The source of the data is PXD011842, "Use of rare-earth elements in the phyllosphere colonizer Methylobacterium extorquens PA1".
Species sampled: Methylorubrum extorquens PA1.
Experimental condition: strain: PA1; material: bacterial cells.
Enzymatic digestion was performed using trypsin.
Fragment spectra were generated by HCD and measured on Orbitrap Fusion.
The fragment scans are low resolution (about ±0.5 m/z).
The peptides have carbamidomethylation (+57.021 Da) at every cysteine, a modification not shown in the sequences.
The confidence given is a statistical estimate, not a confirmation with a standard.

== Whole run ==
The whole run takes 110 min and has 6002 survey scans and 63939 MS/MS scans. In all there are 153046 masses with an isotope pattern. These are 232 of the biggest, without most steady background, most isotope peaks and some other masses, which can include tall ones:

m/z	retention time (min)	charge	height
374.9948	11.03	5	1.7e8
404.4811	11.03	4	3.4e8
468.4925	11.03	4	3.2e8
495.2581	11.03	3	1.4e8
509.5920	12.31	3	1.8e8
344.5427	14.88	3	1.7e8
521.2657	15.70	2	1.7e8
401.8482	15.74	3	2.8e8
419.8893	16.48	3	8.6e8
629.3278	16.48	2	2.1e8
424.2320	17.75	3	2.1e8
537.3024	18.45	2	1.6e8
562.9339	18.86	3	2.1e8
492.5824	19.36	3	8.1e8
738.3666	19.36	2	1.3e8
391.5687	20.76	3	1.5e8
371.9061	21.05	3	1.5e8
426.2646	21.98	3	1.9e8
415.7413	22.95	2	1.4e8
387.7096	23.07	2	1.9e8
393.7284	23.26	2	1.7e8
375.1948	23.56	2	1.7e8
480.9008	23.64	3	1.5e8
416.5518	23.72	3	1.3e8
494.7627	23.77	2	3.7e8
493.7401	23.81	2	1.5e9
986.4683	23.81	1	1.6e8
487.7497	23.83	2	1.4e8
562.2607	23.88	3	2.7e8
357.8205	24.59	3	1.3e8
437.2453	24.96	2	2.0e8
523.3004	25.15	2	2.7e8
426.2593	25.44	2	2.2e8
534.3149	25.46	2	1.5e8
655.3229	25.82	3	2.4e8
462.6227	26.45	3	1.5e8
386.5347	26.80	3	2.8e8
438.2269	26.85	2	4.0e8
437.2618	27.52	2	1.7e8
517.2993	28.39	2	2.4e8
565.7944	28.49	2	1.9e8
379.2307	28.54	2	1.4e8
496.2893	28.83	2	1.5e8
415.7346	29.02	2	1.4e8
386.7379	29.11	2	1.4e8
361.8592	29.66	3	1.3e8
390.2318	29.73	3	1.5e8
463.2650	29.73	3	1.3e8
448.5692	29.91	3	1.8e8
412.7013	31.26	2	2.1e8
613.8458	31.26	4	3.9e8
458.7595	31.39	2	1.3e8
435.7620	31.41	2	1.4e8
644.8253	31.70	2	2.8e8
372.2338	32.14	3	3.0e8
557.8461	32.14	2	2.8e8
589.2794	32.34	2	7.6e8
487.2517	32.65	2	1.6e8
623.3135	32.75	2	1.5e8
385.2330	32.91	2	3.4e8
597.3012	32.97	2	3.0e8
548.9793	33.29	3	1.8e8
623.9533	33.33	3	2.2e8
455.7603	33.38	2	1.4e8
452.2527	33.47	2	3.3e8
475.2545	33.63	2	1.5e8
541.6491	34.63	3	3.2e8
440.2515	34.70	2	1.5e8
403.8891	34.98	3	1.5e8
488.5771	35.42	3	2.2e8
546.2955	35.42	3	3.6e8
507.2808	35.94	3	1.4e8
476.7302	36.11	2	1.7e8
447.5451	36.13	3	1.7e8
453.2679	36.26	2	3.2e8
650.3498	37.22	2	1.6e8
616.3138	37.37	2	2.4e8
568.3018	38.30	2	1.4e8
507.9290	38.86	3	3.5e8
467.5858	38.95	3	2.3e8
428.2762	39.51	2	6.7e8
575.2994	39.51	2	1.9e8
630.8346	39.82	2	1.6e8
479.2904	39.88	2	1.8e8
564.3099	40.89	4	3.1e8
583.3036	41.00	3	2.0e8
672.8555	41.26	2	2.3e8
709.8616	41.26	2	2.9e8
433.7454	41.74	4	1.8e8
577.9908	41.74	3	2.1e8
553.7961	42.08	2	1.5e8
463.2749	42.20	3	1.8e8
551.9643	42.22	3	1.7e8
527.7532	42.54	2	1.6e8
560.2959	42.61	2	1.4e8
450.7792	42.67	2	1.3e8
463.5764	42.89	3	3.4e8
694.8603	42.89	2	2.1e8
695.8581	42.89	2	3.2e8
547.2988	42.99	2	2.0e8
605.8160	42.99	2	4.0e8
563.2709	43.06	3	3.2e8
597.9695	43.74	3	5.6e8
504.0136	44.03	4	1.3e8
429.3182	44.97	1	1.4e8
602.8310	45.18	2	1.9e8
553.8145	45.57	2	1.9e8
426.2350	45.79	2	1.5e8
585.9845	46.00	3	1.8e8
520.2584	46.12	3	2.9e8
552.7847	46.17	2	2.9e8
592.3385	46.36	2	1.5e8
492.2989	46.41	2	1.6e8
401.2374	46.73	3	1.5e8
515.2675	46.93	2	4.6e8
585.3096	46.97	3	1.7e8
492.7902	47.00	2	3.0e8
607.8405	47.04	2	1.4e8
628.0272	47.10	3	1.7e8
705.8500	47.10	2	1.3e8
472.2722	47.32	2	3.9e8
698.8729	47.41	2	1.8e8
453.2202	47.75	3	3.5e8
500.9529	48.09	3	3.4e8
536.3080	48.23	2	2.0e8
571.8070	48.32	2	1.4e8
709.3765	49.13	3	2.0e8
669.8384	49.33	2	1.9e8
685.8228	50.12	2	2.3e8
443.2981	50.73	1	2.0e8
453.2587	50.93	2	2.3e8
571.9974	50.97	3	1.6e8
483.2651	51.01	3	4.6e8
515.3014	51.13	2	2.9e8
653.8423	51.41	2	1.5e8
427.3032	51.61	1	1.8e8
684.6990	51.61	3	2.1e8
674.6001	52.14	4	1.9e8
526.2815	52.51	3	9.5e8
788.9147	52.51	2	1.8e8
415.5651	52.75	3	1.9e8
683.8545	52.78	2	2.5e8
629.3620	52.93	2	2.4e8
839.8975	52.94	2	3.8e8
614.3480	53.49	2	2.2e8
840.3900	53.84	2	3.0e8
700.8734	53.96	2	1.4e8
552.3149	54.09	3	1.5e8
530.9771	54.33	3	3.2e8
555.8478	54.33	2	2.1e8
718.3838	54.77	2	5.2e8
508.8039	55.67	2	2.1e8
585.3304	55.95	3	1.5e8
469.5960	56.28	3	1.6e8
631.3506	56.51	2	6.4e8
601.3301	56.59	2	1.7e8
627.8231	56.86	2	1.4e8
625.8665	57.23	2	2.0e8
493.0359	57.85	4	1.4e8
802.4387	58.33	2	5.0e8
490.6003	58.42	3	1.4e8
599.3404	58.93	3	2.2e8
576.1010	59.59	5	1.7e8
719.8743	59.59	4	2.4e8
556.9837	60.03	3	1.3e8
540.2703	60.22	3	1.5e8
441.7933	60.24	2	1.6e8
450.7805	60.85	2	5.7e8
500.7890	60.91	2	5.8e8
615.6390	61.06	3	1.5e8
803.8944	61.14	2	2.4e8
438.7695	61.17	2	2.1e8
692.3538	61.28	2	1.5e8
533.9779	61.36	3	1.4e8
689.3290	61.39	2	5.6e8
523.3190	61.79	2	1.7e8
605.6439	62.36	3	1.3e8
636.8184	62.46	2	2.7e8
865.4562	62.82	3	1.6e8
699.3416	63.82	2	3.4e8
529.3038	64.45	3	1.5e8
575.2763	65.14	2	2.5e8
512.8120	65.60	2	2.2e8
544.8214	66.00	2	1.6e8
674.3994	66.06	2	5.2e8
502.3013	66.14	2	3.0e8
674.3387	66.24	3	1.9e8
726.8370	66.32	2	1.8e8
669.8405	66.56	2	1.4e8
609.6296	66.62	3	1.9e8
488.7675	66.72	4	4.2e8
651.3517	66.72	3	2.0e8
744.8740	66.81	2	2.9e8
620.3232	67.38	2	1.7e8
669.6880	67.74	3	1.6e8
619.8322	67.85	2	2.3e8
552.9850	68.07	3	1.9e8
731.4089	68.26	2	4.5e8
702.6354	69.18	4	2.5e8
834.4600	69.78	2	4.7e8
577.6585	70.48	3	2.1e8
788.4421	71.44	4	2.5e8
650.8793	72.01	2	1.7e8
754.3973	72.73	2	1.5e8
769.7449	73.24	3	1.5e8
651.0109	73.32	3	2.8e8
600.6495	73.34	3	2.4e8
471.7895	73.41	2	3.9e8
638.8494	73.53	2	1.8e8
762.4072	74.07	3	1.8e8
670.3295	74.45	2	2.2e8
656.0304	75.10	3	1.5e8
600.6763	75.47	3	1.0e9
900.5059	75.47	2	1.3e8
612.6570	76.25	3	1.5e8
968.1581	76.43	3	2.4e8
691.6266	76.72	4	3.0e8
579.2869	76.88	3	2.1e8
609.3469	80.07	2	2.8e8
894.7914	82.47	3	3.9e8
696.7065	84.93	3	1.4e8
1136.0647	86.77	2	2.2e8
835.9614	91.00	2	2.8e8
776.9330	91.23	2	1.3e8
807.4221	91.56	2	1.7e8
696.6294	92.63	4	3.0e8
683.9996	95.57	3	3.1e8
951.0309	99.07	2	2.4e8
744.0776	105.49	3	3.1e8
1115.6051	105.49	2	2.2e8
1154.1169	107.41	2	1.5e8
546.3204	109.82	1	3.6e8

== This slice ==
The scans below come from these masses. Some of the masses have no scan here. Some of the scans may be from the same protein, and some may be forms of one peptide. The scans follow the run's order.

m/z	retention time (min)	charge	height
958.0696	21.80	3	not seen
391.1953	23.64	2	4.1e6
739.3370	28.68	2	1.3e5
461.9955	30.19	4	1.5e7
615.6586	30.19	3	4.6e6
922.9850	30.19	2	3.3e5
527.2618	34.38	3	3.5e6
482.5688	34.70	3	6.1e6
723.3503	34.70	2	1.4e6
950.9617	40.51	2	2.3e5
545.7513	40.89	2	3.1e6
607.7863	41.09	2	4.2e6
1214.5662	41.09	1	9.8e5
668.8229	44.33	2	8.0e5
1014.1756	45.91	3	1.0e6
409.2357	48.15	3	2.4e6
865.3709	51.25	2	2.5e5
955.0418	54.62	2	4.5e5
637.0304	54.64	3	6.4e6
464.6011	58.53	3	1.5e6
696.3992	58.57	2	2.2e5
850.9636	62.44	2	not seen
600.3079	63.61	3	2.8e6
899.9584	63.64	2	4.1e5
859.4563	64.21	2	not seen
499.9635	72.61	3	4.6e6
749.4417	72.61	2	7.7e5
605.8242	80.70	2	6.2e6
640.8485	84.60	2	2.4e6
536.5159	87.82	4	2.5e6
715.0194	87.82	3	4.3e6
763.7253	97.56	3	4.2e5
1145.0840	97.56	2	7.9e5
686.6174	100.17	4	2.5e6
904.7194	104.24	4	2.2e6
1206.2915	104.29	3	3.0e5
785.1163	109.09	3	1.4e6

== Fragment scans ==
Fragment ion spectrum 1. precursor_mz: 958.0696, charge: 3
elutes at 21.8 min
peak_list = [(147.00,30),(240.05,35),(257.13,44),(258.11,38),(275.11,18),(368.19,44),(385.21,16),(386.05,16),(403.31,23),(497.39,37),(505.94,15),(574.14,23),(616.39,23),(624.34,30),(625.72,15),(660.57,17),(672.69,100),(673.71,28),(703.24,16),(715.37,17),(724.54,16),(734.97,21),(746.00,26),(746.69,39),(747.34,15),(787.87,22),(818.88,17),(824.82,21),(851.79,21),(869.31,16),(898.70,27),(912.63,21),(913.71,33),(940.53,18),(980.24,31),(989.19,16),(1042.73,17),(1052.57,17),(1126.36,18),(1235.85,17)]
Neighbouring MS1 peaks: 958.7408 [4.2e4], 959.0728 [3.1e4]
Candidate peptides: not identified

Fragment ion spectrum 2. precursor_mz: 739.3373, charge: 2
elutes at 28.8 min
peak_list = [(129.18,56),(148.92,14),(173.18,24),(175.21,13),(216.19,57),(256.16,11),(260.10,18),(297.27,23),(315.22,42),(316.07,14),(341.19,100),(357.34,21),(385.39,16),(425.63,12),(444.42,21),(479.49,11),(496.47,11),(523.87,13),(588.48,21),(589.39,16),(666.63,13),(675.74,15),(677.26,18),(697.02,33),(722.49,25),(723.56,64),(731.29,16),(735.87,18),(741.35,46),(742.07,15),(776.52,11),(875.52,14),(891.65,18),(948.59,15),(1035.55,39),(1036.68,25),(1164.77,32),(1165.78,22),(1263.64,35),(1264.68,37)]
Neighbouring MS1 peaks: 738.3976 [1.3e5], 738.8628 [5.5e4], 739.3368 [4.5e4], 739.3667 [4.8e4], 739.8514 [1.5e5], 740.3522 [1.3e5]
Candidate peptides: unidentified

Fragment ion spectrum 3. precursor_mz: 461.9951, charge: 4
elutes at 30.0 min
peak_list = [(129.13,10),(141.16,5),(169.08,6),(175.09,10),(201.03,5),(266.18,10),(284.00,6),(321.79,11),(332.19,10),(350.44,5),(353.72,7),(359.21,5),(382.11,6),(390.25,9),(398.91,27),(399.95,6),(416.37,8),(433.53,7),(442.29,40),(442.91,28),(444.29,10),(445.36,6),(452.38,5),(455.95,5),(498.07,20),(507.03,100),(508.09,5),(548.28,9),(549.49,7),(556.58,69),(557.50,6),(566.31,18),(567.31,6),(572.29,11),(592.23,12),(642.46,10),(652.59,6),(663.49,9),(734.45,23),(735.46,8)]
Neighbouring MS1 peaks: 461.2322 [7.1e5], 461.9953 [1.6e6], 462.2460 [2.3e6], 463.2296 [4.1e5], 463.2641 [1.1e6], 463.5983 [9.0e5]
Candidate peptides:
1. ALHEDPAVESPVRPATR (99%)
Marked peaks: [(175.09, "y1"), (332.19, "b6++"), (350.44, "y6++"), (398.91, "y7++"), (442.29, "y8++"), (444.29, "y4"), (507.03, "y9++"), (548.28, "b5-H2O"), (556.58, "y10++"), (566.31, "b5"), (567.31, "b5 M+1"), (592.23, "y11++ or y16+++"), (663.49, "b6"), (734.45, "b7"), (735.46, "b7 M+1")]

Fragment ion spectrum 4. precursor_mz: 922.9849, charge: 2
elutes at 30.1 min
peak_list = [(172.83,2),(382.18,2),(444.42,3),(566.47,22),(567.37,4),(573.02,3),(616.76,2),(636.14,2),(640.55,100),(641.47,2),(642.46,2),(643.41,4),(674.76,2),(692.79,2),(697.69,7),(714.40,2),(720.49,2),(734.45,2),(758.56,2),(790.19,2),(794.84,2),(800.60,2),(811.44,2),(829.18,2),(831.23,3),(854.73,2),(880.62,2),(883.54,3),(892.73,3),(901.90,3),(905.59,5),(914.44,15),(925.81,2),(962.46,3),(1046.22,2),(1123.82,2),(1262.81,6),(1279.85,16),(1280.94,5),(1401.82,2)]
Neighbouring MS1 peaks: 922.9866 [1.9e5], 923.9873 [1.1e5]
The same neutral mass as scan 3, at another charge and at about the same time. Recurring here: scan 3's b5, b7 and y4.
Candidate peptides:
1. ALHEDPAVESPVRPATR (90%)
Marked peaks: [(444.42, "y4"), (566.47, "b5"), (567.37, "b5 M+1"), (640.55, "y12++"), (734.45, "b7"), (831.23, "y15++"), (883.54, "y8"), (914.44, "precursor-H2O++"), (962.46, "b9"), (1262.81, "y12-NH3"), (1279.85, "y12"), (1280.94, "y12 M+1"), (1401.82, "b13")]

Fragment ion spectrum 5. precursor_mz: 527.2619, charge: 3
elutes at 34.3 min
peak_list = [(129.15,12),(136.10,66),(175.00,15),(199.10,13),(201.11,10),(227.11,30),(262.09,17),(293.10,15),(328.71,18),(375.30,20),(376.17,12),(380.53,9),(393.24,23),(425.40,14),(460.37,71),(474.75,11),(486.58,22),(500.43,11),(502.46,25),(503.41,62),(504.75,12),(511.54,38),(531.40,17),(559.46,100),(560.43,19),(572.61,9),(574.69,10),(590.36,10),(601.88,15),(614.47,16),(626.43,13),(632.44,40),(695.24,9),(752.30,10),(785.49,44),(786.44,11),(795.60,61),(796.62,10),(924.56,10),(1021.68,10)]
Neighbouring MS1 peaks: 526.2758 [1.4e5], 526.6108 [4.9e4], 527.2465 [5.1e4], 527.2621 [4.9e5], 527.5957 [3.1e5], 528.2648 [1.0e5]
Candidate peptides:
1. SRSEVPEYEQLSR (99%)
Marked peaks: [(136.10, "Imm-Y"), (175.00, "y1"), (227.11, "b2-NH3"), (262.09, "y2"), (328.71, "b6++"), (375.30, "y3"), (393.24, "b7++"), (460.37, "b4"), (474.75, "b8++"), (502.46, "y8-H2O++"), (503.41, "y4"), (511.54, "y8++"), (559.46, "b5"), (560.43, "b5 M+1"), (614.47, "y5-H2O"), (632.44, "y5"), (785.49, "b7"), (786.44, "b7 M+1"), (795.60, "y6"), (796.62, "y6 M+1"), (924.56, "y7"), (1021.68, "y8")]

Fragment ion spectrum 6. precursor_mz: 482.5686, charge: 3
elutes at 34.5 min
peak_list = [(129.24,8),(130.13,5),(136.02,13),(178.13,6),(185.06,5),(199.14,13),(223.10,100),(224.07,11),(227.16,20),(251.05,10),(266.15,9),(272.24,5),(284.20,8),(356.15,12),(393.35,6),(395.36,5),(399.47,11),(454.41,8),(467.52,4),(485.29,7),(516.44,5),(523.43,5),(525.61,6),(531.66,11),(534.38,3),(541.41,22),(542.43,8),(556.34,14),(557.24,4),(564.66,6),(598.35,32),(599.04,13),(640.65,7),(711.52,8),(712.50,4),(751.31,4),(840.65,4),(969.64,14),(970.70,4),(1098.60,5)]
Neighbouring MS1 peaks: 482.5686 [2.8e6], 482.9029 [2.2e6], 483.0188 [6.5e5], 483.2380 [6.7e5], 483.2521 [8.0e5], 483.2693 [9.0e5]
Candidate peptides:
1. SYPEEEAVSGIHK (99%)
Marked peaks: [(129.24, "y1-H2O"), (136.02, "Imm-Y"), (199.14, "y3++"), (223.10, "a2"), (251.05, "b2"), (266.15, "y2-H2O"), (284.20, "y2"), (356.15, "y7++"), (399.47, "y11+++"), (454.41, "y4"), (485.29, "y9++"), (516.44, "b10-H2O++"), (523.43, "y5-H2O"), (525.61, "b10++"), (541.41, "y5"), (542.43, "y5 M+1"), (598.35, "y11++"), (640.65, "y6"), (711.52, "y7"), (712.50, "y7 M+1"), (840.65, "y8"), (969.64, "y9"), (970.70, "y9 M+1"), (1098.60, "y10")]

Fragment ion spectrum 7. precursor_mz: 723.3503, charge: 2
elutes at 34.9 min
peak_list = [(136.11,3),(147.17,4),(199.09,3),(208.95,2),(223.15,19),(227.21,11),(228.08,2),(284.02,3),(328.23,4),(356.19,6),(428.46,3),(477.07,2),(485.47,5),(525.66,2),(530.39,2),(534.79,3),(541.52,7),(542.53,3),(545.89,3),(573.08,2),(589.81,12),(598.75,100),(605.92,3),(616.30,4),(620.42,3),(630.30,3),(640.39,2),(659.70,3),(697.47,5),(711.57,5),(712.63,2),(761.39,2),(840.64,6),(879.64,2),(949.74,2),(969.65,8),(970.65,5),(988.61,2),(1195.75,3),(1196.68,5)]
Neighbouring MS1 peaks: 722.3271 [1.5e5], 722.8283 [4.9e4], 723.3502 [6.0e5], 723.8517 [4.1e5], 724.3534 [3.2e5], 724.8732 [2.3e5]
The same neutral mass as scan 6, at another charge and at about the same time. The peaks in common include scan 6's y5, y6, y7, y8, y9, y9++ and y11++.
Candidate peptides:
1. SYPEEEAVSGIHK (99%)
Marked peaks: [(136.11, "Imm-Y"), (147.17, "y1"), (223.15, "a2"), (485.47, "y9++"), (541.52, "y5"), (542.53, "y5 M+1"), (598.75, "y11++"), (640.39, "y6"), (711.57, "y7"), (712.63, "y7 M+1"), (840.64, "y8"), (969.65, "y9"), (970.65, "y9 M+1"), (1195.75, "y11")]

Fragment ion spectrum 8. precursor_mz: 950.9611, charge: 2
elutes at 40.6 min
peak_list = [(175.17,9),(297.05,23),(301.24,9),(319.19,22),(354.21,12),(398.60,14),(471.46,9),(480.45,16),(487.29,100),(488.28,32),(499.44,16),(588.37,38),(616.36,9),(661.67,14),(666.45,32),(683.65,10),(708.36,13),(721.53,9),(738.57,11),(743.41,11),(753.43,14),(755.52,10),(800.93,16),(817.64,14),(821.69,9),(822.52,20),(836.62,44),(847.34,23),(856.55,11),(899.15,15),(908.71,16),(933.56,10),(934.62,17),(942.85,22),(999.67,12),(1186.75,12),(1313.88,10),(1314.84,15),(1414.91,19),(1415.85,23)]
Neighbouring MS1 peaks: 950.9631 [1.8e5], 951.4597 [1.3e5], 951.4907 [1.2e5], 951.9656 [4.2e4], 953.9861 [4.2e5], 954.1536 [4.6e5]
Candidate peptides:
1. LRQTPSQTSWQTPAQGD (90%)
Marked peaks: [(301.24, "y3-H2O"), (319.19, "y3"), (398.60, "b3"), (471.46, "a4"), (487.29, "y5"), (488.28, "y5 M+1"), (499.44, "b4"), (588.37, "y6"), (666.45, "b6-NH3"), (683.65, "b6"), (999.67, "b9"), (1313.88, "b11"), (1414.91, "b12")]

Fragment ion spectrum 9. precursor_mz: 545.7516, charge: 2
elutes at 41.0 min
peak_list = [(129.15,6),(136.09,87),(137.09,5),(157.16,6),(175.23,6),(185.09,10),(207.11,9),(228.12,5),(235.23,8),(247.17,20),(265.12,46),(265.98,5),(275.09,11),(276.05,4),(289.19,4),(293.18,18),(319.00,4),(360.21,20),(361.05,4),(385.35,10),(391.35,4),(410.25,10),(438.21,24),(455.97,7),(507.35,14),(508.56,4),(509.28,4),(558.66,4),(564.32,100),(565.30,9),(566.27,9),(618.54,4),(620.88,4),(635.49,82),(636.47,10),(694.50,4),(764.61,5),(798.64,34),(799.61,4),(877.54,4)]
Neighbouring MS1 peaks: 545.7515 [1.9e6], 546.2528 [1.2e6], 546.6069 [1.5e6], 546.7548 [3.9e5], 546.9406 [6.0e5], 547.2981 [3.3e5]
Candidate peptides:
1. EYYAGFANR (99%)
Marked peaks: [(136.09, "Imm-Y"), (157.16, "y1-H2O"), (175.23, "y1"), (265.12, "a2"), (275.09, "b2-H2O"), (289.19, "y2"), (293.18, "b2"), (360.21, "y3"), (361.05, "y3 M+1"), (438.21, "b3-H2O"), (507.35, "y4"), (509.28, "b4-H2O"), (564.32, "y5"), (565.30, "y5 M+1"), (635.49, "y6"), (636.47, "y6 M+1"), (798.64, "y7"), (799.61, "y7 M+1")]

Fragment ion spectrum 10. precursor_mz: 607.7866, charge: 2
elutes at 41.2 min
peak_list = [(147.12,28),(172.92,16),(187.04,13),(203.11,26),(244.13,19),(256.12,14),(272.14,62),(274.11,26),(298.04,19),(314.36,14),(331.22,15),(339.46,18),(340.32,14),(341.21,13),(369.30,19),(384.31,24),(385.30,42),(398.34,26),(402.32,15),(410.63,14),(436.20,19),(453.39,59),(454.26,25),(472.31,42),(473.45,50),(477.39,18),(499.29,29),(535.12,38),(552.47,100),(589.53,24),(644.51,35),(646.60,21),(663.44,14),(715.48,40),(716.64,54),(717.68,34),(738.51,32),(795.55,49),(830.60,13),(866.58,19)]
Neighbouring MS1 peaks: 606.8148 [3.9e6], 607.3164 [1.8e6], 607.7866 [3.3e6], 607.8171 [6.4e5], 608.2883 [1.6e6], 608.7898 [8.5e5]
Candidate peptides:
1. NPQLVGEGASDAG (99%)
Marked peaks: [(147.12, "y2"), (244.13, "y3-H2O"), (331.22, "y4-H2O"), (340.32, "b3"), (402.32, "y5-H2O"), (453.39, "b4"), (454.26, "b4 M+1"), (477.39, "y6"), (552.47, "b5"), (663.44, "y8"), (738.51, "b7"), (795.55, "b8"), (866.58, "b9")]

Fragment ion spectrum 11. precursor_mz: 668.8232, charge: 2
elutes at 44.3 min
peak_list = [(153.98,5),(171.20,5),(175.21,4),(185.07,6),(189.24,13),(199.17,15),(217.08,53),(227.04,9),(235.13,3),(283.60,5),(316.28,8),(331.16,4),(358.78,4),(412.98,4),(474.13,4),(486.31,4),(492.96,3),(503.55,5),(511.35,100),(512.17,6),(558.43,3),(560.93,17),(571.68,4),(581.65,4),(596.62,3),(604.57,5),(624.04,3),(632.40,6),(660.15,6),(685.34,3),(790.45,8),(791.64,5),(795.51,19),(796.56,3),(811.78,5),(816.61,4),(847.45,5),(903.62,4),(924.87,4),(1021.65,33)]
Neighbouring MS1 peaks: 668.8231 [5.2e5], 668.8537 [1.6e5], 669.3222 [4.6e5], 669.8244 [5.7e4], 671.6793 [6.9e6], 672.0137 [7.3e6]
Compared with scan 5, this peptide measures about 243.13 Da lighter. Recurring here: scan 5's y1, y4, y5, y6, y8 and y8++. Moved by the same mass: that scan's b4 to 217.08 (b2 here), b5 to 316.28 (b3 here).
Candidate peptides:
1. SEVPEYEQLSR (99%)
Marked peaks: [(175.21, "y1"), (189.24, "a2"), (199.17, "b2-H2O"), (217.08, "b2"), (316.28, "b3"), (486.31, "y4-NH3"), (503.55, "y4"), (511.35, "y8++"), (560.93, "y9++"), (632.40, "y5"), (795.51, "y6"), (796.56, "y6 M+1"), (1021.65, "y8")]

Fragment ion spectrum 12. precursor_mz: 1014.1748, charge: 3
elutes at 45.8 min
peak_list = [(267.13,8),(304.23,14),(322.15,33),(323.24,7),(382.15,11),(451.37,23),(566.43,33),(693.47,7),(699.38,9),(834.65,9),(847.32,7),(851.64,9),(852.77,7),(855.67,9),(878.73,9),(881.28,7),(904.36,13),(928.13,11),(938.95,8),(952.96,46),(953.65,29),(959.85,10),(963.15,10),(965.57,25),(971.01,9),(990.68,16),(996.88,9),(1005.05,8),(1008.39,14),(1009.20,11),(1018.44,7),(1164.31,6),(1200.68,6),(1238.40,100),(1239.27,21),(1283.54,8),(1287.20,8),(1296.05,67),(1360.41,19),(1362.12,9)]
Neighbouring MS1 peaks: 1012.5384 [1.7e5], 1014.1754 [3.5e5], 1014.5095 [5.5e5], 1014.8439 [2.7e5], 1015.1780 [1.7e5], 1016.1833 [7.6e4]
Candidate peptides:
1. ALHEDPAVESPVRPATRNPQLVGEGASDAG (60%)
Marked peaks: [(304.23, "b3-H2O"), (322.15, "b3"), (451.37, "b4"), (566.43, "b5"), (855.67, "b24+++"), (952.96, "y28+++"), (971.01, "b18++"), (990.68, "y29+++"), (996.88, "y20++"), (1008.39, "precursor-H2O+++"), (1238.40, "y25++"), (1296.05, "y26++"), (1360.41, "y27++")]

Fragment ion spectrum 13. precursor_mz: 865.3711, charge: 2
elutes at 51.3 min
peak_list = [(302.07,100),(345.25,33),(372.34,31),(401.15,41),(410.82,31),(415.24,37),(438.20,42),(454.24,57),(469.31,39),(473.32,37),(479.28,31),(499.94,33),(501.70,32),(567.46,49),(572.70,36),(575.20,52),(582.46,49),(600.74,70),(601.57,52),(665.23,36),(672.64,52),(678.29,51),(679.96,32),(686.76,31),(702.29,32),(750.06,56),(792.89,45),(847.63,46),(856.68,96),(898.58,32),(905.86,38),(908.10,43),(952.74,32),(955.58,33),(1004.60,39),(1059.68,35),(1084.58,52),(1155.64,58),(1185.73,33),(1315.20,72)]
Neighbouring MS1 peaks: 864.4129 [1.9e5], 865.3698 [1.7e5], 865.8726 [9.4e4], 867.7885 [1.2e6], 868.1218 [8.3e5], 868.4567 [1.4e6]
Candidate peptides:
1. ATELCAEGMNAQFCK (99%)
Marked peaks: [(302.07, "b3"), (415.24, "b4"), (454.24, "y3"), (575.20, "b5"), (582.46, "y4"), (856.68, "precursor-H2O++"), (898.58, "y7"), (955.58, "y8"), (1084.58, "y9"), (1155.64, "y10")]

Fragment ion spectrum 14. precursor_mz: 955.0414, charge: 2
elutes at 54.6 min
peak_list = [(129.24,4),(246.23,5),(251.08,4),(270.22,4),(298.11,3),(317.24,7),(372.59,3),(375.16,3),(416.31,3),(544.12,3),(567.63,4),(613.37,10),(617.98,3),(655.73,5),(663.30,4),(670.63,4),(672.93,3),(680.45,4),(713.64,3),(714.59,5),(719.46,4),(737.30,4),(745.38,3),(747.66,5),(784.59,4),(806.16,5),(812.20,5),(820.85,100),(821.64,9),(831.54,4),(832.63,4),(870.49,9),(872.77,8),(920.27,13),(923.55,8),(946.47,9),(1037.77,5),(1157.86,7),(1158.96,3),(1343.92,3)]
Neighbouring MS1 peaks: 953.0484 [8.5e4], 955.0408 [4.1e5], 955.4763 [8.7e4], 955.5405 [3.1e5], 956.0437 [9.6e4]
Candidate peptides:
1. VAVPAEGKDAVSAGGLAVAVK (90%)
Marked peaks: [(129.24, "y1-H2O"), (246.23, "y2"), (270.22, "b3"), (317.24, "y3"), (416.31, "y4"), (567.63, "b6"), (714.59, "y8"), (820.85, "y18++"), (872.77, "y10"), (946.47, "precursor-H2O++"), (1037.77, "b11"), (1157.86, "y13"), (1158.96, "y13 M+1")]

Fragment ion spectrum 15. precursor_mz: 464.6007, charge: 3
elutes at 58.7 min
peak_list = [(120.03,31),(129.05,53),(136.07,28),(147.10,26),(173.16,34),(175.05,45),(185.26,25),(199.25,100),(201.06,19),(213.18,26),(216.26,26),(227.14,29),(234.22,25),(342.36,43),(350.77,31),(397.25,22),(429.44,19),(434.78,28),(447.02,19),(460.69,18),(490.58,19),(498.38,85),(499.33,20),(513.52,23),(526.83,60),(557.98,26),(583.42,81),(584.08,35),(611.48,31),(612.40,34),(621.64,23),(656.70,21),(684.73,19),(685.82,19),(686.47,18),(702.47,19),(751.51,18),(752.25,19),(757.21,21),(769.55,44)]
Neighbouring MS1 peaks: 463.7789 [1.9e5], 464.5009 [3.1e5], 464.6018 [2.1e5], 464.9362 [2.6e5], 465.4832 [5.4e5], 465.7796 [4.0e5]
Candidate peptides:
1. LLIGVDRLDYSK (99%)
Marked peaks: [(129.05, "y1-H2O"), (136.07, "Imm-Y"), (147.10, "y1"), (216.26, "y2-H2O"), (227.14, "b2"), (234.22, "y2"), (397.25, "y3 or b4"), (498.38, "y8++ or b9++"), (526.83, "y9++"), (583.42, "y10++"), (611.48, "b6")]

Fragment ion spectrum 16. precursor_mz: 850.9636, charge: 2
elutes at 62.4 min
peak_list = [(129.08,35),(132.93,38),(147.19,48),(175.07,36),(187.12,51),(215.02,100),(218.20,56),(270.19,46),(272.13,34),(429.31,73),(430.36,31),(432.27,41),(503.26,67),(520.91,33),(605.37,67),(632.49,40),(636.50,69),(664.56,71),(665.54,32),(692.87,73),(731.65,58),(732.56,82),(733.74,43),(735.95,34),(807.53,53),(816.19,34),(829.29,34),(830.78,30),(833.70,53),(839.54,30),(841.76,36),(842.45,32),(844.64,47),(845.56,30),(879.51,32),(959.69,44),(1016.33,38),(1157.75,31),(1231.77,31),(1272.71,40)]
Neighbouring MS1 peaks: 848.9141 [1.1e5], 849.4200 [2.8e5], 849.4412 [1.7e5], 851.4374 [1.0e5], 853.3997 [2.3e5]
Candidate peptides:
1. VGLVTPMRDGMNLVAK (99%)
Marked peaks: [(129.08, "a2 or y1-H2O"), (147.19, "y1"), (218.20, "y2"), (270.19, "b3"), (732.56, "y7"), (733.74, "y7 M+1"), (841.76, "precursor-H2O++"), (1157.75, "b11"), (1231.77, "y11")]

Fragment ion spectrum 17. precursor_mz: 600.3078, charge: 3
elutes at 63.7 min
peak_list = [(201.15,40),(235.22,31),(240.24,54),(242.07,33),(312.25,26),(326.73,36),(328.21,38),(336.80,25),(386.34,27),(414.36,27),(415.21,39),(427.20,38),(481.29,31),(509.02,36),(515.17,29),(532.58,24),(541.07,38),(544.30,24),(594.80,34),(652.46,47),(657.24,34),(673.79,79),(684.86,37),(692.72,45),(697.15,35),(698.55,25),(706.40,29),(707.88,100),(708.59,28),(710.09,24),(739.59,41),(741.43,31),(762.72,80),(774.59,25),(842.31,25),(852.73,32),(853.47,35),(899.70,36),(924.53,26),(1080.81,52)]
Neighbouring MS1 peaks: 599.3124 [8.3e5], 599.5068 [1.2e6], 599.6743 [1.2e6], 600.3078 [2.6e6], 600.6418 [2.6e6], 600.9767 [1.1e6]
Candidate peptides:
1. GSIQYAVLDLSPQDHR (90%)
Marked peaks: [(312.25, "y2"), (386.34, "b4"), (427.20, "y3 or y7++"), (541.07, "y9++"), (594.80, "precursor-H2O+++"), (652.46, "y5"), (698.55, "y12-H2O++"), (739.59, "y6"), (852.73, "y7"), (1080.81, "y9")]

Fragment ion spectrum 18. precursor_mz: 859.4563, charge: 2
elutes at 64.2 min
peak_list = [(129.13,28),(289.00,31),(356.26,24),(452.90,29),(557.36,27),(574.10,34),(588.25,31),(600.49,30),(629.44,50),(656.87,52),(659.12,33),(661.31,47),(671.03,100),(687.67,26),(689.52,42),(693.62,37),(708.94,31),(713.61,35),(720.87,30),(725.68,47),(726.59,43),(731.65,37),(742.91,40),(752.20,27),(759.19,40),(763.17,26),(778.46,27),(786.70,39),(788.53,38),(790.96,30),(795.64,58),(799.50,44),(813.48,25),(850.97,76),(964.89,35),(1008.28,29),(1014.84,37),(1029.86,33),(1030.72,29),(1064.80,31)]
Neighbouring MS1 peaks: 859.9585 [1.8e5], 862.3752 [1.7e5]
Candidate peptides:
1. KAGGPYDAAVALGCVIR (90%)
Marked peaks: [(557.36, "b6-NH3"), (689.52, "b7"), (731.65, "y14++"), (788.53, "y7"), (795.64, "y16++"), (813.48, "b9-H2O"), (1029.86, "y10")]

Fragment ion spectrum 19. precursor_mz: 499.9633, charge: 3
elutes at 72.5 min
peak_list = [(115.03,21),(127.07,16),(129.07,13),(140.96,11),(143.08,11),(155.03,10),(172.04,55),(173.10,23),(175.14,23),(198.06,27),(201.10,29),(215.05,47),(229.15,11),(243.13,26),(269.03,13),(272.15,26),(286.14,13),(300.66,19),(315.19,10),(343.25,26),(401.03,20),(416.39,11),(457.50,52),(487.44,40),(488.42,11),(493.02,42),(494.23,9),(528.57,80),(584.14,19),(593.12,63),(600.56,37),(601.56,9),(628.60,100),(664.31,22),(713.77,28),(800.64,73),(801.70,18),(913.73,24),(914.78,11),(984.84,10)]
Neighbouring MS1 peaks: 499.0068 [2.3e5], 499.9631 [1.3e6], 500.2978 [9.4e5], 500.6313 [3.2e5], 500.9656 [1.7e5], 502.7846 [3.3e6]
Candidate peptides:
1. GGGAAEAALSLLAIKR (99%)
Marked peaks: [(115.03, "b2"), (172.04, "b3"), (175.14, "y1"), (243.13, "b4"), (401.03, "y7++"), (416.39, "y3"), (457.50, "y8++"), (487.44, "y4"), (488.42, "y4 M+1"), (493.02, "y9++"), (528.57, "y10++"), (584.14, "y11-H2O++"), (593.12, "y11++"), (600.56, "y5"), (601.56, "y5 M+1"), (628.60, "y12++"), (664.31, "y13++"), (713.77, "y6"), (800.64, "y7"), (801.70, "y7 M+1"), (913.73, "y8"), (914.78, "y8 M+1"), (984.84, "y9")]

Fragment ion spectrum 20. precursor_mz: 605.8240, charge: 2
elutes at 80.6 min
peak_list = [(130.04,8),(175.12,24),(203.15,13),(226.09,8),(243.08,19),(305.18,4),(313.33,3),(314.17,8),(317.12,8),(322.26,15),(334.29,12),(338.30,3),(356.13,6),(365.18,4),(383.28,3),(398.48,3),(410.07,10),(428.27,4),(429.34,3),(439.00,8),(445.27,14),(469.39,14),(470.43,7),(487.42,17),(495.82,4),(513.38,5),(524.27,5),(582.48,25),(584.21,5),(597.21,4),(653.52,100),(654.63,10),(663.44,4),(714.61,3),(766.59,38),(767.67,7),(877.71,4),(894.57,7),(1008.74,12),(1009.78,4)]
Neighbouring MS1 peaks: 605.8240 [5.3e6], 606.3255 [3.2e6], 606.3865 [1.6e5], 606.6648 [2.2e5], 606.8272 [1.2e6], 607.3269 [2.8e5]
Candidate peptides:
1. MANQIALFFR (99%)
Marked peaks: [(175.12, "y1 or a2"), (203.15, "b2"), (305.18, "y2-NH3"), (317.12, "b3"), (322.26, "y2"), (428.27, "b4-NH3"), (445.27, "b4"), (469.39, "y3"), (582.48, "y4"), (653.52, "y5"), (654.63, "y5 M+1"), (766.59, "y6"), (767.67, "y6 M+1"), (877.71, "y7-NH3"), (894.57, "y7"), (1008.74, "y8"), (1009.78, "y8 M+1")]

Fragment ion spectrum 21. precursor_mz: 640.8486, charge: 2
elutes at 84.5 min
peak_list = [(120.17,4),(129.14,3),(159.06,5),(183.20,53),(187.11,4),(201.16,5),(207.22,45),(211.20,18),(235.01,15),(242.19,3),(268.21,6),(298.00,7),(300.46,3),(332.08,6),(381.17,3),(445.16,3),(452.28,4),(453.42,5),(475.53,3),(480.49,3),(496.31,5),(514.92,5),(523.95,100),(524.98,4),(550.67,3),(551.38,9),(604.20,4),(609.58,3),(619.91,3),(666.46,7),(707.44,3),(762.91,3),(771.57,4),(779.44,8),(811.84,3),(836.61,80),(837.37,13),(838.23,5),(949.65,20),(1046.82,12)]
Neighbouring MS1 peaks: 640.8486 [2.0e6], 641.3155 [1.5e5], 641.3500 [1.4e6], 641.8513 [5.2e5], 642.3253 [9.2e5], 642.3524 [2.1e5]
Candidate peptides:
1. SFPIGIDVASFK (99%)
Marked peaks: [(120.17, "Imm-F"), (129.14, "y1-H2O"), (207.22, "a2"), (235.01, "b2"), (332.08, "b3"), (381.17, "y3"), (445.16, "b4"), (452.28, "y4"), (475.53, "y9++"), (523.95, "y10++"), (551.38, "y5"), (666.46, "y6"), (779.44, "y7"), (836.61, "y8"), (949.65, "y9"), (1046.82, "y10")]

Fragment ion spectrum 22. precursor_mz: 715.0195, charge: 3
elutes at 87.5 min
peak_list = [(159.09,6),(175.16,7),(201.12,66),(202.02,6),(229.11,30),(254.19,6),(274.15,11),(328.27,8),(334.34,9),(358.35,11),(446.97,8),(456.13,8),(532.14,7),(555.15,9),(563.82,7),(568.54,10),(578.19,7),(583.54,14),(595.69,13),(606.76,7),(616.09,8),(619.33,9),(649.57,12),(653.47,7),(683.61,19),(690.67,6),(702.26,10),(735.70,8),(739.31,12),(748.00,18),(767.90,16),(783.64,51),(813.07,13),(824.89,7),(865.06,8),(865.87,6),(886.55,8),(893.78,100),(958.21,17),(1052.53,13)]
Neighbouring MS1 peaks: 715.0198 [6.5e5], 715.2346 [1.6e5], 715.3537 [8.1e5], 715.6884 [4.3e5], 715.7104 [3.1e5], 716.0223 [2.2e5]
Candidate peptides:
1. DLEGYAEEAGERLDALVHR (99%)
Marked peaks: [(175.16, "y1"), (201.12, "a2"), (229.11, "b2"), (358.35, "b3"), (456.13, "y12+++"), (555.15, "y9++"), (583.54, "y10++"), (595.69, "y5"), (619.33, "y11++"), (649.57, "b6"), (683.61, "y12++"), (739.31, "y13-H2O++"), (748.00, "y13++"), (783.64, "y14++"), (865.06, "y15++"), (893.78, "y16++"), (958.21, "y17++")]

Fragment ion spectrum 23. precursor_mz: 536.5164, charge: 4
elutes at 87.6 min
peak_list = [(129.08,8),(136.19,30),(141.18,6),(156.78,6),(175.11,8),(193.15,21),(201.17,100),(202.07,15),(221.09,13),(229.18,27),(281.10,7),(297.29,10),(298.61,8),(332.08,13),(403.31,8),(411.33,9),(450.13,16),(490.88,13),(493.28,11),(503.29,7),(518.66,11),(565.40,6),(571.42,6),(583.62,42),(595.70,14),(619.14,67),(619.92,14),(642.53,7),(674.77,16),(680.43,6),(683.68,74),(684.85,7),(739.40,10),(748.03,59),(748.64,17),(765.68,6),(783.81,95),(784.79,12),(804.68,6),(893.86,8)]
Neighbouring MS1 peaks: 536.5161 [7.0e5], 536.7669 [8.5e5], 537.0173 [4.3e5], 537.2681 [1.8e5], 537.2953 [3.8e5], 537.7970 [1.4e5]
Same neutral mass as scan 22, in a different charge state and at about the same time. Recurring here: scan 22's b2, y1, y10++, y11++, y12++, y13++, y14++ and y16++.
Candidate peptides:
1. DLEGYAEEAGERLDALVHR (99%)
Marked peaks: [(136.19, "Imm-Y"), (156.78, "y2++"), (175.11, "y1"), (201.17, "a2"), (229.18, "b2"), (411.33, "y3"), (518.66, "b10++"), (583.62, "y10++"), (619.14, "y11++"), (683.68, "y12++"), (748.03, "y13++"), (783.81, "y14++"), (893.86, "y16++")]

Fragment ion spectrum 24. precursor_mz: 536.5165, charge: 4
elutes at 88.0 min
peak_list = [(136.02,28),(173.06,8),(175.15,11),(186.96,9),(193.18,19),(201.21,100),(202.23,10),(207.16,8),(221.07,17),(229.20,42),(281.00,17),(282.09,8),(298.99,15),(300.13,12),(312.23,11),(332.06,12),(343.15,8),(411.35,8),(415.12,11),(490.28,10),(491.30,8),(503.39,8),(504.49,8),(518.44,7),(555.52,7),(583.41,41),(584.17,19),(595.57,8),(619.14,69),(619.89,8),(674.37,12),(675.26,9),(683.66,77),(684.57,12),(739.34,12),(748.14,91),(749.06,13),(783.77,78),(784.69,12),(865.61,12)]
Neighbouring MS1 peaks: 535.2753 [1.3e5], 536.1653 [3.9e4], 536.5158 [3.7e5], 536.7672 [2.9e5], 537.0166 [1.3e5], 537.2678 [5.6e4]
Same neutral mass as scan 22, at another charge. Recurring here: that scan's b2, y1, y5, y10++, y11++, y12++, y13++ and y14++.
Candidate peptides:
1. DLEGYAEEAGERLDALVHR (99%)
Marked peaks: [(136.02, "Imm-Y"), (175.15, "y1"), (201.21, "a2"), (229.20, "b2"), (312.23, "y2"), (411.35, "y3"), (415.12, "b4"), (518.44, "b10++"), (583.41, "y10++"), (595.57, "y5"), (619.14, "y11++"), (683.66, "y12++"), (748.14, "y13++"), (783.77, "y14++")]

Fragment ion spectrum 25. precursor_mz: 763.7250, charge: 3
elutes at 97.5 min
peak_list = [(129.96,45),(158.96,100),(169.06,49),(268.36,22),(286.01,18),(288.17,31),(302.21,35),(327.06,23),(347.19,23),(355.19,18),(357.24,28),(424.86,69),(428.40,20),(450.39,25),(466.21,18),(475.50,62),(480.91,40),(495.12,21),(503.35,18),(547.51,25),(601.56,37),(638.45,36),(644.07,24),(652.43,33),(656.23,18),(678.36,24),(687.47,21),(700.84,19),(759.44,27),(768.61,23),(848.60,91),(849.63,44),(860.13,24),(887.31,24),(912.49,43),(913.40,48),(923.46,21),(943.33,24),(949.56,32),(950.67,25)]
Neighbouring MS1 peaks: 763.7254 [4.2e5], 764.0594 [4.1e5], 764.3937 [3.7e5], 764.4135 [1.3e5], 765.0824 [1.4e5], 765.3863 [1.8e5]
Candidate peptides:
1. VGDINGMLGEPAWTPIQYVTK (90%)
Marked peaks: [(158.96, "Imm-W"), (347.19, "y3"), (357.24, "a4"), (424.86, "y7++"), (475.50, "y8++"), (638.45, "y5"), (652.43, "y11++"), (687.47, "b7"), (848.60, "y7"), (849.63, "y7 M+1"), (949.56, "y8")]

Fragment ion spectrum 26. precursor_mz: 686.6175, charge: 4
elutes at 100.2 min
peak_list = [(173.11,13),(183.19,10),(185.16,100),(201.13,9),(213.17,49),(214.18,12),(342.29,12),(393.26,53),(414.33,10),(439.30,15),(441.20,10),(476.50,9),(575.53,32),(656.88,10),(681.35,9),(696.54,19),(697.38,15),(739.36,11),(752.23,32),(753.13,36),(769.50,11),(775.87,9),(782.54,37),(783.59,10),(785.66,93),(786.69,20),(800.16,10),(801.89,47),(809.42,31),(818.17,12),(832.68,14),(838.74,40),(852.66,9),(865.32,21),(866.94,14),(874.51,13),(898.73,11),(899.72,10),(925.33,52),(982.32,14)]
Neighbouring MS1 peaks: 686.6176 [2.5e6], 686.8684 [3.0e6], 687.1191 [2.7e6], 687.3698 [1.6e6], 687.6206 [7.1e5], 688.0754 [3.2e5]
Candidate peptides:
1. LVEPDDLIWVHDYHLLPLASELR (90%)
Marked peaks: [(185.16, "a2"), (213.17, "b2"), (342.29, "b3"), (393.26, "y7++"), (439.30, "b4"), (476.50, "y12+++"), (575.53, "y5"), (769.50, "y19+++"), (782.54, "b7 or y13++"), (785.66, "y7"), (786.69, "y7 M+1"), (801.89, "y20+++"), (866.94, "b14++"), (898.73, "y8"), (925.33, "y15++")]

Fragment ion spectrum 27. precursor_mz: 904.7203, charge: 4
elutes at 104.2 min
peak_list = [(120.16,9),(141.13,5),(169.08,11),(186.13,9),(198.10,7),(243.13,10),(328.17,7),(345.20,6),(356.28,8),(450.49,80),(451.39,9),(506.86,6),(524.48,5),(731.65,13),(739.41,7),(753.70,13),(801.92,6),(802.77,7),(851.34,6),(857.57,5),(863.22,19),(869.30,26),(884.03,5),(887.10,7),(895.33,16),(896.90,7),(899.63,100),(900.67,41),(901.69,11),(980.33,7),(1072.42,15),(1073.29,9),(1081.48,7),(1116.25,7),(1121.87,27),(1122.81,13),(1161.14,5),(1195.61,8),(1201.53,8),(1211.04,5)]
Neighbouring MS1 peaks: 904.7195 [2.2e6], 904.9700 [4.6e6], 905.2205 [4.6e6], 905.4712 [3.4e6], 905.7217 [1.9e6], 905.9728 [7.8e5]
Candidate peptides:
1. GQGIANPIGYFHHIPWPAADVFNTLPASNELLR (90%)
Marked peaks: [(120.16, "Imm-F"), (169.08, "b2-NH3"), (186.13, "b2"), (243.13, "b3"), (328.17, "a4"), (356.28, "b4"), (450.49, "y8++"), (506.86, "y9++"), (731.65, "y6"), (753.70, "b14++"), (801.92, "b15++"), (895.33, "b16++"), (899.63, "y8"), (900.67, "y8 M+1"), (1072.42, "b20++"), (1121.87, "b21++")]

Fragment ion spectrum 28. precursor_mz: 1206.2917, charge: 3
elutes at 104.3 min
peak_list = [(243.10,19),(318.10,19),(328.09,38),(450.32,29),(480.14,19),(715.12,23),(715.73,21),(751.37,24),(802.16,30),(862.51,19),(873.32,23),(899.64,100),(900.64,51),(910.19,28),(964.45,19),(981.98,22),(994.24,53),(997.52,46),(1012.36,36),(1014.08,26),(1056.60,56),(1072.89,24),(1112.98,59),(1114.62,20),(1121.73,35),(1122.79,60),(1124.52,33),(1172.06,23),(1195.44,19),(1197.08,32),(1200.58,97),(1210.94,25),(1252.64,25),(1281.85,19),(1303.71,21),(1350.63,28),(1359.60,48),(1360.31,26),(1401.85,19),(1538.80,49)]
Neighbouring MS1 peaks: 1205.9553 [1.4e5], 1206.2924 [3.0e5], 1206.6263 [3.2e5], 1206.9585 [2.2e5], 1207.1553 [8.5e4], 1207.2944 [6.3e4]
Candidate peptides:
1. GQGIANPIGYFHHIPWPAADVFN[Deamidated]TLPASNELLR (45%)
2. GQGIANPIGYFHHIPWPAADVFNTLPASNELLR picked at isotope +1 (15%)
3. GQGIANPIGYFHHIPWPAADVFNTLPASN[Deamidated]ELLR (5%)
The extra dalton could be deamidation or an isotope peak.
Marked peaks (first sequence): [(243.10, "b3"), (450.32, "y8++"), (715.12, "b20+++"), (751.37, "b8"), (802.16, "y7 or b15++"), (899.64, "y8"), (900.64, "y8 M+1"), (994.24, "y26+++"), (1012.36, "y9"), (1056.60, "y19++"), (1072.89, "b30+++"), (1112.98, "y20++"), (1121.73, "b21++"), (1195.44, "b22++"), (1200.58, "precursor-H2O+++"), (1252.64, "b23++"), (1350.63, "b25-H2O++"), (1359.60, "b25++"), (1538.80, "y27++")]

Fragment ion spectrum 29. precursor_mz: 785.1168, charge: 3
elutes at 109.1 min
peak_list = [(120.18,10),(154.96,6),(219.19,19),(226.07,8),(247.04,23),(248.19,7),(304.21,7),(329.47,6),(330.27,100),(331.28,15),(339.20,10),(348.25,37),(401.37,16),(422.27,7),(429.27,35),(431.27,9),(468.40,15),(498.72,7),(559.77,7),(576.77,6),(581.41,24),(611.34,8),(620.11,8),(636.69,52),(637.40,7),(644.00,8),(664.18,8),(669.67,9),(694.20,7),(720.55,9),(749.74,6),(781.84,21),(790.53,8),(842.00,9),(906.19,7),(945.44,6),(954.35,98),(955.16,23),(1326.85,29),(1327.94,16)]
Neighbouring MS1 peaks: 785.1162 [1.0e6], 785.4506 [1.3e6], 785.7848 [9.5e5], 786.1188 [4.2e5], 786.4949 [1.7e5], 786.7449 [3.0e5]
Candidate peptides:
1. VFTVPGALEIPAAIAILMDAGRK (90%)
Marked peaks: [(120.18, "Imm-F"), (219.19, "a2"), (247.04, "b2"), (330.27, "b3-H2O"), (339.20, "y6++"), (348.25, "b3"), (429.27, "b4-H2O"), (431.27, "y4"), (636.69, "y19+++"), (664.18, "y13++"), (669.67, "y20+++"), (720.55, "y14++"), (790.53, "y7"), (954.35, "y19++"), (1326.85, "y13"), (1327.94, "y13 M+1")]

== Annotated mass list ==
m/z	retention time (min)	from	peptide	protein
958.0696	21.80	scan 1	not assigned	-
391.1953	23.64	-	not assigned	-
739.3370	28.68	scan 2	not assigned	-
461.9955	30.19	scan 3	ALHEDPAVESPVRPATR	Uncharacterized protein (B7KSG7)
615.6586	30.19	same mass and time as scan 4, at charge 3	ALHEDPAVESPVRPATR	Uncharacterized protein (B7KSG7)
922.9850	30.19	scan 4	ALHEDPAVESPVRPATR	Uncharacterized protein (B7KSG7)
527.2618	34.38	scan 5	SRSEVPEYEQLSR	otsA
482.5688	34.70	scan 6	SYPEEEAVSGIHK	Uncharacterized protein (B7KSG7)
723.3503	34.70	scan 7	SYPEEEAVSGIHK	Uncharacterized protein (B7KSG7)
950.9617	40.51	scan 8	LRQTPSQTSWQTPAQGD	NUDIX hydrolase (A0AAX3WEJ2)
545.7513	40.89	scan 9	EYYAGFANR	otsA
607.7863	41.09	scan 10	NPQLVGEGASDAG	Uncharacterized protein (B7KSG7)
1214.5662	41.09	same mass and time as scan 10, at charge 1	NPQLVGEGASDAG	Uncharacterized protein (B7KSG7)
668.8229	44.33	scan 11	SEVPEYEQLSR	otsA
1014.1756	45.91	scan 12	ALHEDPAVESPVRPATRNPQLVGEGASDAG (uncertain)	Uncharacterized protein (B7KSG7), if the peptide is right
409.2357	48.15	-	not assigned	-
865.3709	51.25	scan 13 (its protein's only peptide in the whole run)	ATELCAEGMNAQFCK	histidine kinase (A0A2N9AJ46) (rests on one peptide)
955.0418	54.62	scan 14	VAVPAEGKDAVSAGGLAVAVK	otsA
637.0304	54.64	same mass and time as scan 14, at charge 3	VAVPAEGKDAVSAGGLAVAVK	otsA
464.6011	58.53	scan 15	LLIGVDRLDYSK	otsA
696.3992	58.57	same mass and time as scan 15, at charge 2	LLIGVDRLDYSK	otsA
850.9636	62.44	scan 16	VGLVTPMRDGMNLVAK	otsA
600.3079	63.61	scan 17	GSIQYAVLDLSPQDHR	otsA
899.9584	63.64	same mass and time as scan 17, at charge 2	GSIQYAVLDLSPQDHR	otsA
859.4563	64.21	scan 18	KAGGPYDAAVALGCVIR	ribH
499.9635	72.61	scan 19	GGGAAEAALSLLAIKR	ribH
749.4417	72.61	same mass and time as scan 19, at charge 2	GGGAAEAALSLLAIKR	ribH
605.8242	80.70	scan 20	MANQIALFFR	Uncharacterized protein (B7KSG7)
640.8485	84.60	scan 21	SFPIGIDVASFK	otsA
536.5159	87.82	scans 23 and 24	DLEGYAEEAGERLDALVHR	Uncharacterized protein (B7KSG7)
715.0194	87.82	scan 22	DLEGYAEEAGERLDALVHR	Uncharacterized protein (B7KSG7)
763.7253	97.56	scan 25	VGDINGMLGEPAWTPIQYVTK	otsA
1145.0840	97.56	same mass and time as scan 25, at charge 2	VGDINGMLGEPAWTPIQYVTK	otsA
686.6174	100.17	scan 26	LVEPDDLIWVHDYHLLPLASELR	otsA
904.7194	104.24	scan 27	GQGIANPIGYFHHIPWPAADVFNTLPASNELLR	otsA
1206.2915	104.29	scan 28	GQGIANPIGYFHHIPWPAADVFN[Deamidated]TLPASNELLR (only a guess)	otsA, if the peptide is right
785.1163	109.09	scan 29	VFTVPGALEIPAAIAILMDAGRK	ribH

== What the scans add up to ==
- Scans 3, 4, 6, 7, 10, 20, 22, 23 and 24: 5 peptides of Uncharacterized protein (Mchl_4870, B7KSG7, Methylorubrum extorquens). These scans cover residues 13-35 and 48-96 of its 96 residues. Scan 12 may belong here too.
- Scans 5, 9, 11, 14, 15, 16, 17, 21, 25, 26 and 27: 11 peptides of Trehalose-6-phosphate synthase (otsA, A0A1S1P7S5, Methylorubrum extorquens). These scans cover residues 11-31, 62-86, 123-178, 226-237, 261-272, 304-316, 322-342 and 358-373 of its 474 residues. Scan 28 may belong here too.
- Scans 18, 19 and 29: 3 peptides of 6,7-dimethyl-8-ribityllumazine synthase (ribH, A9VYV8, Methylorubrum extorquens). These scans cover residues 59-97 and 150-165 of its 173 residues.